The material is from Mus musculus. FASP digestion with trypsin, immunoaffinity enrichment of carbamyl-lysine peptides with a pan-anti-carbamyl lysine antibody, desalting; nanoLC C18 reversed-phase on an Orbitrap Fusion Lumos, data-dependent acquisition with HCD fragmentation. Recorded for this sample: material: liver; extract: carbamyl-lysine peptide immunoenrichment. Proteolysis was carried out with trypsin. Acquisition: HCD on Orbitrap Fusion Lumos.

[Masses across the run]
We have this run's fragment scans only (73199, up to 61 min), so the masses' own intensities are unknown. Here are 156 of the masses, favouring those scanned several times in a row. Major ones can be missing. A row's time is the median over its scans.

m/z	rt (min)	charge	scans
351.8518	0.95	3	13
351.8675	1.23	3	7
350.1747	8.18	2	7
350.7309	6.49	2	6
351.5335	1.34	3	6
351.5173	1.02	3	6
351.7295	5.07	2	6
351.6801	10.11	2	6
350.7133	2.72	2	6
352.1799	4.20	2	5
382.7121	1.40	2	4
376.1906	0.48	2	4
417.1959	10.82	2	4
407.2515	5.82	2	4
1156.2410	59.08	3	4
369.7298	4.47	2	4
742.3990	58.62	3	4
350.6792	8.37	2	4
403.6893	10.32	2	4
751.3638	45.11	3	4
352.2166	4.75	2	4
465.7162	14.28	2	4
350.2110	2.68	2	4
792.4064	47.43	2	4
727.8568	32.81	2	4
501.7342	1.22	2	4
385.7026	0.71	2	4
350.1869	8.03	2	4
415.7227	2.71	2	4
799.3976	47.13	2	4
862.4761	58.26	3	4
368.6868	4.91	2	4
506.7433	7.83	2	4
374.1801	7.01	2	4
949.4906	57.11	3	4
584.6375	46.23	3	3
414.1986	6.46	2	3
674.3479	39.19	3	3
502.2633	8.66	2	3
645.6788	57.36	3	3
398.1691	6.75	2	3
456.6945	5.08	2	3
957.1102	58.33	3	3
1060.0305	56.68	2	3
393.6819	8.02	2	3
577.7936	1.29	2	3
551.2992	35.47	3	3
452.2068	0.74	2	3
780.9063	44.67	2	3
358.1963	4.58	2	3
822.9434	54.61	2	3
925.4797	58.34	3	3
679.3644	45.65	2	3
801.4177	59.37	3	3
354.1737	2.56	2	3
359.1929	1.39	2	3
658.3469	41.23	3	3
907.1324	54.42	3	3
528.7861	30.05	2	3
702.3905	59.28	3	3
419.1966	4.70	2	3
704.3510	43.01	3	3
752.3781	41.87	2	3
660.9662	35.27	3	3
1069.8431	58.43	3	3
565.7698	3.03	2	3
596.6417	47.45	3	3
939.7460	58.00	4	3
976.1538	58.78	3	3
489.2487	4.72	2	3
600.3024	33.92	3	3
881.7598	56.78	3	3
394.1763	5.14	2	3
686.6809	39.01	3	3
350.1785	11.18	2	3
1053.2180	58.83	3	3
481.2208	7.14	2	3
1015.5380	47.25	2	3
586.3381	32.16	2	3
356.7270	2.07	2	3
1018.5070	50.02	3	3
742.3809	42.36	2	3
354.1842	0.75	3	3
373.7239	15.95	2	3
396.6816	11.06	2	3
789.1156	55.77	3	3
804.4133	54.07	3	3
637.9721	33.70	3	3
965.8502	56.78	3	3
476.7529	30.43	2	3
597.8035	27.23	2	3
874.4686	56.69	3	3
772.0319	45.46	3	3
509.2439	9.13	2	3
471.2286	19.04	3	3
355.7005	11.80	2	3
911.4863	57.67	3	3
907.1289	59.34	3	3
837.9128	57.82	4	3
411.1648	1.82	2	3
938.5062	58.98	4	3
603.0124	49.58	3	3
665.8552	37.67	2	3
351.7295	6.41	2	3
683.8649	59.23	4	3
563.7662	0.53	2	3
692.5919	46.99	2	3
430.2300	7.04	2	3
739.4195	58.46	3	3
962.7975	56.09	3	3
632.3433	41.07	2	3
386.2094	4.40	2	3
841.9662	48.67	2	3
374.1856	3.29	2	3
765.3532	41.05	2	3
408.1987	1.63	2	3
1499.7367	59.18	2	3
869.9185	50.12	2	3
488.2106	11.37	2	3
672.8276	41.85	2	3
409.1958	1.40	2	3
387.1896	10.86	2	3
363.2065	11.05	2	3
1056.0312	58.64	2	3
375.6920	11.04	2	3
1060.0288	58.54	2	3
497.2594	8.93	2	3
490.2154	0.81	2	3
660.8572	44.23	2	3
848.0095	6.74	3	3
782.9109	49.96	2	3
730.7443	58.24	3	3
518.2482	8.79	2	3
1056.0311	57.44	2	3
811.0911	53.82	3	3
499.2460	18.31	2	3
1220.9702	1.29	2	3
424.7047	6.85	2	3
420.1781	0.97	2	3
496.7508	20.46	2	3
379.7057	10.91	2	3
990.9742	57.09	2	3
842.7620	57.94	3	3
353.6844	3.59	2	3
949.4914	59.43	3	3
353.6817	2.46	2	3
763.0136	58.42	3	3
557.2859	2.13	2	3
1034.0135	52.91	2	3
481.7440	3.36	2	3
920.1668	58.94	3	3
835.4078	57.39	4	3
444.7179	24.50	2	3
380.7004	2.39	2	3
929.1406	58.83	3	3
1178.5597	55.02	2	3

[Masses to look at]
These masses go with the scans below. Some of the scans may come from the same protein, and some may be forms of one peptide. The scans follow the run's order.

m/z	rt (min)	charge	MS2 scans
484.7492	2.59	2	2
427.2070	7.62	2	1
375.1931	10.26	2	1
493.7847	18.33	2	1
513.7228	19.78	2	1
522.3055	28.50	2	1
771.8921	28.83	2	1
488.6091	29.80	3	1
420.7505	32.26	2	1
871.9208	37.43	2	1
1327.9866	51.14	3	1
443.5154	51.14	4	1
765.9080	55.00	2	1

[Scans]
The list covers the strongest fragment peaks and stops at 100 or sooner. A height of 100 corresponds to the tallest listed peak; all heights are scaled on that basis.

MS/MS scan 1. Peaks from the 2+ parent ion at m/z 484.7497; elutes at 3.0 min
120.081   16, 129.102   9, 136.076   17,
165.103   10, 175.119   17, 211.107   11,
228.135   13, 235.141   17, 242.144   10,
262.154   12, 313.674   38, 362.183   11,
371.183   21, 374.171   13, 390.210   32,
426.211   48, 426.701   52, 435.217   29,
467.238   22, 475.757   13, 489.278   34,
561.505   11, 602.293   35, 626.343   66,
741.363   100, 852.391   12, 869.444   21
Fragment assignments:
741.363 → y6
626.343 → y5
426.701 → y7-NH3^2
426.211 → y7-H2O^2
313.674 → y5^2
489.278 → y4
390.210 → y3
435.217 → y7^2
371.183 → y6^2
175.119 → y1
228.135 → b2
262.154 → y2
852.391 → y7-NH3
211.107 → b2-NH3
362.183 → y6-H2O^2
Shortlist: {"VQDHVQSR": 0.99}
Source protein: 6-phosphofructo-2-kinase/fructose-2,6-bisphosphatase 1 (Pfkfb1, P70266)

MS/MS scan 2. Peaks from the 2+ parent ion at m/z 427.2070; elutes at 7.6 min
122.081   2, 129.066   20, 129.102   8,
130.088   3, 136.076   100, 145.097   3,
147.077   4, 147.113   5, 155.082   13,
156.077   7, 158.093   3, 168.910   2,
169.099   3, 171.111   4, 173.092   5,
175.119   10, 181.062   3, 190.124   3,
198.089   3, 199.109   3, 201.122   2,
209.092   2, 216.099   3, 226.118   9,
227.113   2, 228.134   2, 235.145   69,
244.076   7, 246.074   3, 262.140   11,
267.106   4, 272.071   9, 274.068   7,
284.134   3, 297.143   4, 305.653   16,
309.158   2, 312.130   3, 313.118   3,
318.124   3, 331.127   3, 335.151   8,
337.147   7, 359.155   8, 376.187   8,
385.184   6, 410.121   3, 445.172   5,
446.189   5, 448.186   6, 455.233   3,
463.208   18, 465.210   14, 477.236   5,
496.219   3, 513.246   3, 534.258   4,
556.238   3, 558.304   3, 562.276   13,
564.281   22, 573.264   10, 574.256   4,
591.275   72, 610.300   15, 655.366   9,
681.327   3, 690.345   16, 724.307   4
Fragment assignments:
136.076 → imm Y
591.275 → y6
235.145 → a2
690.345 → y7
262.140 → y2
573.264 → y6-H2O
376.187 → y3
129.102 → y1-H2O
359.155 → y3-NH3
477.236 → y4
147.113 → y1
574.256 → b6-H2O
534.258 → y5
313.118 → int TND-H2O
216.099 → int TN
198.089 → int TN-H2O
130.088 → y1-NH3
331.127 → int TND
Shortlist: {"YVGGTNDK": 0.99}
Source protein: Heme-binding protein 1 (Hebp1, Q9R257)

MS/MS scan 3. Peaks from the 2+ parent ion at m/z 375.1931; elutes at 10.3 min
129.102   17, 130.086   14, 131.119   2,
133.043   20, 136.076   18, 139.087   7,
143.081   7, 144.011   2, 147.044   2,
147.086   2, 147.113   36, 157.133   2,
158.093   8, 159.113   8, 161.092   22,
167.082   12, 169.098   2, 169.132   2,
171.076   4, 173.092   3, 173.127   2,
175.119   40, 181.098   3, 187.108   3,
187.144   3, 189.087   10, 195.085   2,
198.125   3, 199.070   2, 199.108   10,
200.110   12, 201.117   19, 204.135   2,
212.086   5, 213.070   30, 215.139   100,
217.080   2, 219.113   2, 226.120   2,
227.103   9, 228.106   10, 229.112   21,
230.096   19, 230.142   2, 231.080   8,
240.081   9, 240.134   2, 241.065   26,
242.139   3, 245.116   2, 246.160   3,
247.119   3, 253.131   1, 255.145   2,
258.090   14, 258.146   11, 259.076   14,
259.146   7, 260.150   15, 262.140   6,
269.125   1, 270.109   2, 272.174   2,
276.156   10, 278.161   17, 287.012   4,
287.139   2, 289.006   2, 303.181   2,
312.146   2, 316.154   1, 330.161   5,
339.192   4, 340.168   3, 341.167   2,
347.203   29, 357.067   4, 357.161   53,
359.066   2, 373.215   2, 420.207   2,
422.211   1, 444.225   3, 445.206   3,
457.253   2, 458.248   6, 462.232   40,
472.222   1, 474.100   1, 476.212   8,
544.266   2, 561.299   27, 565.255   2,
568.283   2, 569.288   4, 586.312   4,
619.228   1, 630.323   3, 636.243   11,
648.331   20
Fragment assignments:
462.232 → y4
175.119 → y1
347.203 → y3
561.299 → y5
161.092 → a2
648.331 → y6
189.087 → b2
158.093 → y1-NH3
171.076 → b2-H2O
630.323 → y6-H2O
445.206 → y4-NH3
444.225 → y4-H2O
316.154 → y6-NH3^2
Shortlist: {"TSVDTAR": 0.99}
Source protein: Lon protease homolog 2, peroxisomal (Lonp2, Q9DBN5)

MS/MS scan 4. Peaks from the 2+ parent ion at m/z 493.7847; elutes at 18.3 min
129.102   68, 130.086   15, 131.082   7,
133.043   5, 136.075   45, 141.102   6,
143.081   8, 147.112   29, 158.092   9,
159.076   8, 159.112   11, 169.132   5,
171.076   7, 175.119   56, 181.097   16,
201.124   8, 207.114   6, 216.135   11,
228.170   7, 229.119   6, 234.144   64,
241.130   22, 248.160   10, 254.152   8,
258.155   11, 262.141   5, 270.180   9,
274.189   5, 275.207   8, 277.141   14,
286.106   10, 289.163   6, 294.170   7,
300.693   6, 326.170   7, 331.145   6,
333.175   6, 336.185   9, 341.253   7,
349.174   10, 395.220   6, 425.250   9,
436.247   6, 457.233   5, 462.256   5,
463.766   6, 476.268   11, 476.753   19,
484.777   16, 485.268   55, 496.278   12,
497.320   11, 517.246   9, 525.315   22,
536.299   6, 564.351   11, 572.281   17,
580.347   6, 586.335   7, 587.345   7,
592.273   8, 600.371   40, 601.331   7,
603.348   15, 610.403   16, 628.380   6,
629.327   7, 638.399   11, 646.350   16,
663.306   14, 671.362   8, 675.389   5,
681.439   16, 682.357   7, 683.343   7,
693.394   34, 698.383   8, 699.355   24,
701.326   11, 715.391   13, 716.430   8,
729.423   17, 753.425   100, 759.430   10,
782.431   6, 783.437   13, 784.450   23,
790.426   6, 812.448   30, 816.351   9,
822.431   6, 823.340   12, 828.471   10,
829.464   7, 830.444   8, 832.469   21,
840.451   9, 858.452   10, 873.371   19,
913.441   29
Fragment assignments:
753.425 → b7
129.102 → y1-H2O
234.144 → y2
485.268 → parent-NH3^2
147.112 → y1
241.130 → b2-NH3
525.315 → b5
729.423 → y7
484.777 → parent-H2O^2
610.403 → a6
130.086 → y1-NH3
496.278 → int PGLID
638.399 → b6
258.155 → b2
216.135 → y2-H2O
497.320 → a5
349.174 → y3
840.451 → b8
254.152 → b5-H2O^2
462.256 → y4
Shortlist: {"TRPGLIDSK": 0.99}
Source protein: Lon protease homolog 2, peroxisomal (Lonp2, Q9DBN5)

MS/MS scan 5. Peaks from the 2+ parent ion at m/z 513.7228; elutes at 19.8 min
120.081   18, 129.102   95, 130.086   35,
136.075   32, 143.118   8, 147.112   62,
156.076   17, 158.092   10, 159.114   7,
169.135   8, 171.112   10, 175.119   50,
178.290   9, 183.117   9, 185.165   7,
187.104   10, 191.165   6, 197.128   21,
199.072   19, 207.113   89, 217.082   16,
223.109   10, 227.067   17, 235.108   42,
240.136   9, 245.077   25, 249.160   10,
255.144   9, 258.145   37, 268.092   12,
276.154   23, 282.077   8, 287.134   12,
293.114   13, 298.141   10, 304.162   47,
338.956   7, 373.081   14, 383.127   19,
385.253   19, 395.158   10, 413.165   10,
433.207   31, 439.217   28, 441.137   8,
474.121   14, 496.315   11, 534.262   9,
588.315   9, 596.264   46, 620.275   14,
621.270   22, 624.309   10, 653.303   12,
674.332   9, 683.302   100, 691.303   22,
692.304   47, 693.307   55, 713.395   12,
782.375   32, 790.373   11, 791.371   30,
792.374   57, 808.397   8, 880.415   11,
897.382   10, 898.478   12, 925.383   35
Fragment assignments:
683.302 → y5
175.119 → y1
304.162 → y2
596.264 → y4
782.375 → y6
136.075 → imm Y
433.207 → y3
245.077 → b2
227.067 → b2-H2O
217.082 → a2
287.134 → y2-NH3
158.092 → y1-NH3
897.382 → y7
413.165 → b4-H2O
Shortlist: {"EDVSYEER": 0.99}
Source protein: Heme-binding protein 1 (Hebp1, Q9R257)

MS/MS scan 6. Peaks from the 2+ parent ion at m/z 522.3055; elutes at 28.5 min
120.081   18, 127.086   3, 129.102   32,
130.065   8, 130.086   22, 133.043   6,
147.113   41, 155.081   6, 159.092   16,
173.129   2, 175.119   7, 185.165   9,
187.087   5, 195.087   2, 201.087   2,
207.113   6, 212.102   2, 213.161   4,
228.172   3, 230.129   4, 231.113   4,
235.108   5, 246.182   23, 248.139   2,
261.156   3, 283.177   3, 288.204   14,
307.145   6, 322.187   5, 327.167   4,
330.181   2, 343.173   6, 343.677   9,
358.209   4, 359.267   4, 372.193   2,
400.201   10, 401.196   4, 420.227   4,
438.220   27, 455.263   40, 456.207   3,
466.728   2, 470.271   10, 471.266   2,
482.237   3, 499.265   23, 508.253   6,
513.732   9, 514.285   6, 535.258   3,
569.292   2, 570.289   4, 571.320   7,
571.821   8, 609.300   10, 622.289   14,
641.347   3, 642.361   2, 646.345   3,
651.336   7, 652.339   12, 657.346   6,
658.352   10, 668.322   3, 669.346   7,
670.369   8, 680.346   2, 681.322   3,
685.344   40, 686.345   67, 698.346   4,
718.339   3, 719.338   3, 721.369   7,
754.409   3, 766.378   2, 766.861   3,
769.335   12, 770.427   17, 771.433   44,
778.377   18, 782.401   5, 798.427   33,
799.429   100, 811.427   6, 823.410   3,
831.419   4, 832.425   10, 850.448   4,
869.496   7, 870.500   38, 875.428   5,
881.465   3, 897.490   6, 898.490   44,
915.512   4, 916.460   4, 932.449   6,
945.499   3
Fragment assignments:
147.113 → y1
685.344 → b5
798.427 → b6
129.102 → y1-H2O
246.182 → y2
499.265 → b4
130.086 → y1-NH3
159.092 → imm W
400.201 → b3
869.496 → y7-H2O
657.346 → a5
343.173 → b5^2
897.490 → b7
359.267 → y3
668.322 → b5-NH3
482.237 → b4-NH3
228.172 → y2-H2O
471.266 → a4
372.193 → a3
Shortlist: {"RNEVWLVK": 0.98}
Source protein: Heme-binding protein 1 (Hebp1, Q9R257)
Another precursor seems to contribute: LGPGVSDIC[Carbamidomethyl]K/2 at m/z 523.27, with y2 307.145, y3 420.227, y4 535.258, y5 622.289, y7 778.377, y8 875.428, y9 932.449

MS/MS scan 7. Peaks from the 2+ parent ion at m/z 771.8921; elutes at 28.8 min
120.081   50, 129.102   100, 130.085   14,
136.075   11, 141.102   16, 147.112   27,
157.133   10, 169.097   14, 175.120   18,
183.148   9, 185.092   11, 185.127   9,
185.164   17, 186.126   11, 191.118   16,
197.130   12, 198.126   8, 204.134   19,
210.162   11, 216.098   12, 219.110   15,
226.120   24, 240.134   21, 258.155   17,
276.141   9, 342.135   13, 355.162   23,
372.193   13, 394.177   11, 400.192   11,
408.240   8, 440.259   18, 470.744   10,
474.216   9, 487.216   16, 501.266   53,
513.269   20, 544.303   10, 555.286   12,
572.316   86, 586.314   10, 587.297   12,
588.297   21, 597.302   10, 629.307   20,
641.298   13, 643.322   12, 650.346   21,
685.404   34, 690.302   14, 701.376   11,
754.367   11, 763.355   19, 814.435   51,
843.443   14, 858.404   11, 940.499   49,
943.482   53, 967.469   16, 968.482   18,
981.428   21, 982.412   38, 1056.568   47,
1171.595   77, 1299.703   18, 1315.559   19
Fragment assignments:
572.316 → y5
1171.595 → y10
943.482 → y8
814.435 → y7
1056.568 → y9
685.404 → y6
355.162 → b3-NH3
650.346 → y11^2
1299.703 → y11
175.120 → y1
487.216 → b4
372.193 → b3
555.286 → y5-NH3
216.098 → a2
Shortlist: {"NEKDLEEIPSNVR": 0.99}
Source protein: Lon protease homolog 2, peroxisomal (Lonp2, Q9DBN5)

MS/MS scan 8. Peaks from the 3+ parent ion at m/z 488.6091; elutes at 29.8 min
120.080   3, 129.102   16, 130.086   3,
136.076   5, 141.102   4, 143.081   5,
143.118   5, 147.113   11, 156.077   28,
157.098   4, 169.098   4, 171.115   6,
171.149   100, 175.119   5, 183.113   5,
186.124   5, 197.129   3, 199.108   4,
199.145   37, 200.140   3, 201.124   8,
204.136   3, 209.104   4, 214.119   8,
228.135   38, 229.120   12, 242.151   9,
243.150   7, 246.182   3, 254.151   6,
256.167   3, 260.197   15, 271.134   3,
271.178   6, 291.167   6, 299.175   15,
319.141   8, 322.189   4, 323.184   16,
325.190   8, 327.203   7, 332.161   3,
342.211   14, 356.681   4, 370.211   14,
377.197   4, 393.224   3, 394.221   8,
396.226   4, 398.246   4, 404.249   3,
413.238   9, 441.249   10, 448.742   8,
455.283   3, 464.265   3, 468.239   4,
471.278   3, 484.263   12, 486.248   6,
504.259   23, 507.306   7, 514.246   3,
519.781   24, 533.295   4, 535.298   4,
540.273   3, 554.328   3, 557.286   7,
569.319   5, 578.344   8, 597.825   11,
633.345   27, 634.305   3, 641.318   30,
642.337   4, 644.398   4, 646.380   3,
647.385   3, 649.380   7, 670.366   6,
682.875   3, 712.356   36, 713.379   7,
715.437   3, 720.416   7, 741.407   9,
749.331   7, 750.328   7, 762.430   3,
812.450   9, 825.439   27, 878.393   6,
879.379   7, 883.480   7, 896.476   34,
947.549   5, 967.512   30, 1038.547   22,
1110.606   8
Fragment assignments:
171.149 → a2
228.135 → int VAG
199.145 → b2
712.356 → y5
896.476 → y7
641.318 → y4
967.512 → y8
156.077 → y1
633.345 → y12^2
825.439 → y6
519.781 → y9^2
504.259 → y3
1038.547 → y9
129.102 → int GV-CO
323.184 → int HK[Carbamidomethyl]
484.263 → y8^2
597.825 → y11^2
242.151 → int VAA
448.742 → y7^2
394.221 → int AHK[Carbamidomethyl]
214.119 → int AAA
319.141 → y2
507.306 → int LAHK[Carbamidomethyl]
327.203 → b4
557.286 → int AHK[Carbamidomethyl]Y
171.115 → int VA
486.248 → y3-H2O
143.118 → int VA-CO
136.076 → imm Y
569.319 → y10^2
143.081 → int AA
209.104 → int AH
157.098 → int GV
322.189 → int LAH
356.681 → y5^2
256.167 → int AAL
393.224 → int ALAH
682.875 → y13^2
Shortlist: {"VVAGVAAALAHK[Carbamidomethyl]YH": 0.90}
Source protein: Beta-globin (Hbb-bs, A8DUK4)

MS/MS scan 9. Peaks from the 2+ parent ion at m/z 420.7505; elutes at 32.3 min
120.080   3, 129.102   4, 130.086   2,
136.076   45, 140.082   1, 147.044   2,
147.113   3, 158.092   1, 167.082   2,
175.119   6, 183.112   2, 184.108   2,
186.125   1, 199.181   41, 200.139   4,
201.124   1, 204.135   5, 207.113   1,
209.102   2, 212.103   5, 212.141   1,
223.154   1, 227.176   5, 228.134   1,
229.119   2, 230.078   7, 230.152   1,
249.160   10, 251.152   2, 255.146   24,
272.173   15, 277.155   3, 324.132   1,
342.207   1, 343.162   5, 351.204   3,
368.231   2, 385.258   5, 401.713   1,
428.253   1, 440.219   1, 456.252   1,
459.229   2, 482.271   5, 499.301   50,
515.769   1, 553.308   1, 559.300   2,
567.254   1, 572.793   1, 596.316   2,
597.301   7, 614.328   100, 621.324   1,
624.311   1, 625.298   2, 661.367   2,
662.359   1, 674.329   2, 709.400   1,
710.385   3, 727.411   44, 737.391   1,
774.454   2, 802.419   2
Fragment assignments:
614.328 → y5
499.301 → y4
727.411 → y6
199.181 → a2
255.146 → y2-NH3
272.173 → y2
230.078 → int DN
597.301 → y5-NH3
175.119 → y1
385.258 → y3
227.176 → b2
343.162 → int LDN
482.271 → y4-NH3
200.139 → int NL-CO
710.385 → y6-NH3
368.231 → y3-NH3
229.119 → int LD
596.316 → y5-H2O
201.124 → int LD-CO
456.252 → b4
440.219 → int DNLP
228.134 → int NL
428.253 → a4
158.092 → y1-NH3
709.400 → y6-H2O
342.207 → b3
Shortlist: {"LLDNLPR": 0.95}
Source protein: Lon protease homolog 2, peroxisomal (Lonp2, Q9DBN5) (or a close relative)

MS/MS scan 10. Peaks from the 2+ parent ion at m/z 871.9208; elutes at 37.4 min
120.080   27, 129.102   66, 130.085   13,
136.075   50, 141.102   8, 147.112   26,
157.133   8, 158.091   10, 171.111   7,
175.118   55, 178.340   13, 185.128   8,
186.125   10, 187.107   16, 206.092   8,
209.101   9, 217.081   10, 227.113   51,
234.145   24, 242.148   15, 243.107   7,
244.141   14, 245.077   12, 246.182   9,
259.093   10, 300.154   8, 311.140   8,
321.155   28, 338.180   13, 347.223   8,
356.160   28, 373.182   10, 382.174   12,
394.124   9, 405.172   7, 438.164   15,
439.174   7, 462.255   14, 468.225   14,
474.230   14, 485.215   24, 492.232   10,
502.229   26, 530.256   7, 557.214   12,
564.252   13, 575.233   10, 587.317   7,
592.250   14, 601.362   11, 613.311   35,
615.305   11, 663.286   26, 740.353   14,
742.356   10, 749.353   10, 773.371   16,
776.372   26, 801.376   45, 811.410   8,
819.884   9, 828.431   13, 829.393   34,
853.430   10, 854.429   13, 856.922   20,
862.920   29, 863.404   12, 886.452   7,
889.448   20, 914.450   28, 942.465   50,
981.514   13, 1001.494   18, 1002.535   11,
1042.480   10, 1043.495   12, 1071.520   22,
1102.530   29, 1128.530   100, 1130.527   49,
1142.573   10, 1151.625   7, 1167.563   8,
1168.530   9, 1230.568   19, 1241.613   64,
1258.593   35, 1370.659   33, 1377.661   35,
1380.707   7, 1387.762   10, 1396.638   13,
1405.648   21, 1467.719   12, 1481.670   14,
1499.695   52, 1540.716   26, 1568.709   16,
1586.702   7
Fragment assignments:
1128.530 → y9
1241.613 → y10
175.118 → y1
1499.695 → y12
227.113 → b2-NH3
942.465 → y7
136.075 → imm Y
1130.527 → b10
801.376 → b7
1258.593 → b11
1377.661 → a12
613.311 → y4
829.393 → y6
1370.659 → y11
862.920 → parent-H2O^2
1102.530 → a10
321.155 → y2-NH3
914.450 → b8
356.160 → b3-NH3
120.080 → imm F
502.229 → b4
1540.716 → a13
1071.520 → y8
1405.648 → b12
1001.494 → b9
1568.709 → b13
474.230 → a4
1481.670 → y12-H2O
468.225 → y3-NH3
244.141 → b2
338.180 → y2
863.404 → parent-NH3^2
615.305 → b5
373.182 → b3
742.356 → y5
217.081 → int SE
259.093 → int EE
158.091 → y1-NH3
819.884 → y13-NH3^2
311.140 → int FY
300.154 → int ELG
587.317 → a5
171.111 → int LG
Shortlist: {"SREELGELSEQFYR": 0.99}
Source protein: Lon protease homolog 2, peroxisomal (Lonp2, Q9DBN5)

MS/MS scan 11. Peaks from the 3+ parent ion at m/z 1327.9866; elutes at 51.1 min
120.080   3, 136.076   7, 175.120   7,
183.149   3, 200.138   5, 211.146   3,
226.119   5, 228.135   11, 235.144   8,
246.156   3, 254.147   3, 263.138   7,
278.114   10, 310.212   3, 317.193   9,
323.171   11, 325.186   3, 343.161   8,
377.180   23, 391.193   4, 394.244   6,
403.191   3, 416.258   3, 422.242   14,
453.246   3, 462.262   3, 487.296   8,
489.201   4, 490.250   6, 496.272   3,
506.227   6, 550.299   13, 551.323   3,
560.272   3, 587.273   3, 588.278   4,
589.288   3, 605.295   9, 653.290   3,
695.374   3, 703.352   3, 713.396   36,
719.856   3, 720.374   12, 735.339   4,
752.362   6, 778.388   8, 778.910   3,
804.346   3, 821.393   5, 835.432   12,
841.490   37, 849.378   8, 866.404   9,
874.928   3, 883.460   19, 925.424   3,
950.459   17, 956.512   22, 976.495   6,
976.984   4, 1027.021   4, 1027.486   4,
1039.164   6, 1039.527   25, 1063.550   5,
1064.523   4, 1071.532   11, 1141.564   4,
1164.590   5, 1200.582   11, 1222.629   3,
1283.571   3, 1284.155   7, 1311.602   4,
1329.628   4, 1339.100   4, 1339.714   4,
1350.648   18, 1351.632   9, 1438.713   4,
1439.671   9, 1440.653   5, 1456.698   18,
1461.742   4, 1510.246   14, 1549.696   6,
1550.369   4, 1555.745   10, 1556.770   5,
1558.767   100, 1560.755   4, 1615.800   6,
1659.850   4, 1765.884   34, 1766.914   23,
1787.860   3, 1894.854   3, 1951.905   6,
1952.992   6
Fragment assignments:
1558.767 → y29^2
841.490 → y8
713.396 → y7
1765.884 → y16
377.180 → b3
956.512 → y9
883.460 → y16^2
1456.698 → y13
1510.246 → y28^2
1071.532 → y10
1200.582 → y11
228.135 → int NL
1555.745 → y14
278.114 → int YN
317.193 → y3
605.295 → b5
866.404 → b7
1439.671 → y13-NH3
849.378 → b7-NH3
487.296 → y5
778.388 → y14^2
343.161 → int NLD
235.144 → a2
175.120 → y1
263.138 → b2
136.076 → imm Y
752.362 → b6
506.227 → int YNLD
1615.800 → y30^2
976.495 → y18^2
200.138 → int NL-CO
735.339 → b6-NH3
1311.602 → y12-NH3
588.278 → b5-NH3
1027.021 → y19^2
1461.742 → y27^2
1438.713 → y13-H2O
246.156 → y2
587.273 → b5-H2O
416.258 → y4
874.928 → y16-NH3^2
310.212 → int PLV
695.374 → y7-H2O
719.856 → y13-H2O^2
120.080 → imm F
Shortlist: {"VYNLDFNPPQ[Deamidated]VQGIDDITGEPLVQQEDDKPEAVAAR": 0.40, "VYNLDFNPPQVQ[Deamidated]GIDDITGEPLVQQEDDKPEAVAAR": 0.40, "other": 0.20}
Source protein: Adenylate kinase 4, mitochondrial (Ak4, Q9WUR9), if the peptide is right

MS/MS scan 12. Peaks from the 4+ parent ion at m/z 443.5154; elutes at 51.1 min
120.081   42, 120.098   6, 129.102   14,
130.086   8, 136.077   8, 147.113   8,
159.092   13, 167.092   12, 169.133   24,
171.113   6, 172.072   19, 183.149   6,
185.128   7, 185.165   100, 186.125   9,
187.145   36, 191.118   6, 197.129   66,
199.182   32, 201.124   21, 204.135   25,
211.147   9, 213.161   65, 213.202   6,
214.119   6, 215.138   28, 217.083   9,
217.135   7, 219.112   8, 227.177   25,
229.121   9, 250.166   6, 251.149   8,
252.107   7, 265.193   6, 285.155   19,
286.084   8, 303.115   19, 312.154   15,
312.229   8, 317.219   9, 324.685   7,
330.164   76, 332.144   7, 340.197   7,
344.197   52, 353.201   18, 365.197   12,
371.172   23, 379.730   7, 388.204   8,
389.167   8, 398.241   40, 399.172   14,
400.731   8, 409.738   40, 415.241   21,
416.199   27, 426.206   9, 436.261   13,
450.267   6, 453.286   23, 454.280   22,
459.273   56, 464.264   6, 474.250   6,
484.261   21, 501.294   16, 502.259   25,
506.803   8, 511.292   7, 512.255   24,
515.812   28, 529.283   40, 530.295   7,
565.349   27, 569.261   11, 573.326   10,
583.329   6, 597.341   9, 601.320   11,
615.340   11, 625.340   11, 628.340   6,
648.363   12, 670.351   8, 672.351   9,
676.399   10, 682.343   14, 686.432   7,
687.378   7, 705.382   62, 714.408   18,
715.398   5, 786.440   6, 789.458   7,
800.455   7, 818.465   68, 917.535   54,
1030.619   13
Fragment assignments:
818.465 → y7
705.382 → y6
459.273 → y8^2
917.535 → y8
398.241 → b4
529.283 → b5
409.738 → y7^2
199.182 → a2
515.812 → y9^2
565.349 → y10^2
416.199 → int LGNM
227.177 → b2
204.135 → y2
512.255 → b5-NH3
454.280 → y4
303.115 → int GNM
285.155 → int LGN
129.102 → y1-H2O
1030.619 → y9
648.363 → y5
365.197 → int LGH[Carbamidomethyl]
625.340 → b6-NH3
186.125 → y2-H2O
317.219 → y3
389.167 → int GH[Carbamidomethyl]H
147.113 → y1
312.229 → int VIV
130.086 → y1-NH3
324.685 → y5^2
464.264 → int VLGH[Carbamidomethyl]
Shortlist: {"LLGNMIVIVLGH[Carbamidomethyl]HLGK": 0.65, "LLGNMIVIVLGHH[Carbamidomethyl]LGK": 0.05, "other": 0.30}
Source protein: Beta-globin (Hbb-bs, A8DUK4), if the peptide is right

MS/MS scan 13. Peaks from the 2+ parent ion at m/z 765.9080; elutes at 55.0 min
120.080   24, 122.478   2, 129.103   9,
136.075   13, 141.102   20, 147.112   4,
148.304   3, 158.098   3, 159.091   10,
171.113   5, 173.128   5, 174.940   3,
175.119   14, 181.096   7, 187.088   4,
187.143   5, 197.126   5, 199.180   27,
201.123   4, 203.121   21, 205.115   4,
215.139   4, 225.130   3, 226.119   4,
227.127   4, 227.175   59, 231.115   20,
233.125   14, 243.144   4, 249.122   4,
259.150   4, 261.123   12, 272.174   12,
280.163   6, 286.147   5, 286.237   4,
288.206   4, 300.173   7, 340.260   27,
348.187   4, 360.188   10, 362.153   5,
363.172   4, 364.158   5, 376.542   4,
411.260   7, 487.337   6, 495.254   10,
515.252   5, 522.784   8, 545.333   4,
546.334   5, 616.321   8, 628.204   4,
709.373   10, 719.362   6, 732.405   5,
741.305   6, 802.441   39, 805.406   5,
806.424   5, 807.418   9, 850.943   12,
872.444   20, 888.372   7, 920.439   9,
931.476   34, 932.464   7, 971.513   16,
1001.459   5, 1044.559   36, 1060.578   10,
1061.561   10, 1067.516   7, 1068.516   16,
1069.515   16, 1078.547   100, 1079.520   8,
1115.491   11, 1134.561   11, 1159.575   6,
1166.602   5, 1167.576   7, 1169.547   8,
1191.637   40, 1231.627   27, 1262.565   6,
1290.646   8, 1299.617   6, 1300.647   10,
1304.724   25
Fragment assignments:
1231.627 → y10
120.080 → imm F
872.444 → y7
971.513 → y8
136.075 → imm Y
272.174 → a2
1134.561 → y9
709.373 → y6
159.091 → imm W
495.254 → y4
129.103 → y1-H2O
616.321 → y10^2
300.173 → b2
348.187 → y3
243.144 → y2-H2O
147.112 → y1
Shortlist: {"IWPYVYTLFSNK": 0.85, "other": 0.15}
Source protein: Adenylate kinase 4, mitochondrial (Ak4, Q9WUR9)
Another precursor seems to contribute: ILLIFEGTNEILR/2 at m/z 765.95, with y1 175.119, b2 227.175, b3 340.260, y7 802.441, y8 931.476, y9 1078.547, y10 1191.637

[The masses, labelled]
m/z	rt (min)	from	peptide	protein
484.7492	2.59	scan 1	VQDHVQSR	Pfkfb1
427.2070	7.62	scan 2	YVGGTNDK	Hebp1
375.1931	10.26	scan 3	TSVDTAR	Lonp2
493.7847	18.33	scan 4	TRPGLIDSK	Lonp2
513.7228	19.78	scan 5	EDVSYEER	Hebp1
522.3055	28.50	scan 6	RNEVWLVK	Hebp1
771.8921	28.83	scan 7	NEKDLEEIPSNVR	Lonp2
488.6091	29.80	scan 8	VVAGVAAALAHK[Carbamidomethyl]YH	Hbb-bs
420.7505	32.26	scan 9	LLDNLPR	Lonp2 (or a close relative)
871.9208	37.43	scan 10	SREELGELSEQFYR	Lonp2
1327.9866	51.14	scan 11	VYNLDFNPPQ[Deamidated]VQGIDDITGEPLVQQEDDKPEAVAAR (only a guess)	Ak4, if the peptide is right
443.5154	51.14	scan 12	LLGNMIVIVLGH[Carbamidomethyl]HLGK (uncertain)	Hbb-bs, if the peptide is right
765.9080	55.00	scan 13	IWPYVYTLFSNK	Ak4

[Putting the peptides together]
- Scans 2, 5 and 6: 3 peptides of Heme-binding protein 1 (Hebp1, Q9R257). These scans cover residues 27-34, 65-72 and 182-189 of its 190 residues.
- Scans 3, 4, 7, 9 and 10: 5 peptides of Lon protease homolog 2, peroxisomal (Lonp2, Q9DBN5). These scans cover residues 31-37, 139-152, 174-180, 804-816 and 843-851 of its 852 residues. 1 of the peptides could also come from a close relative.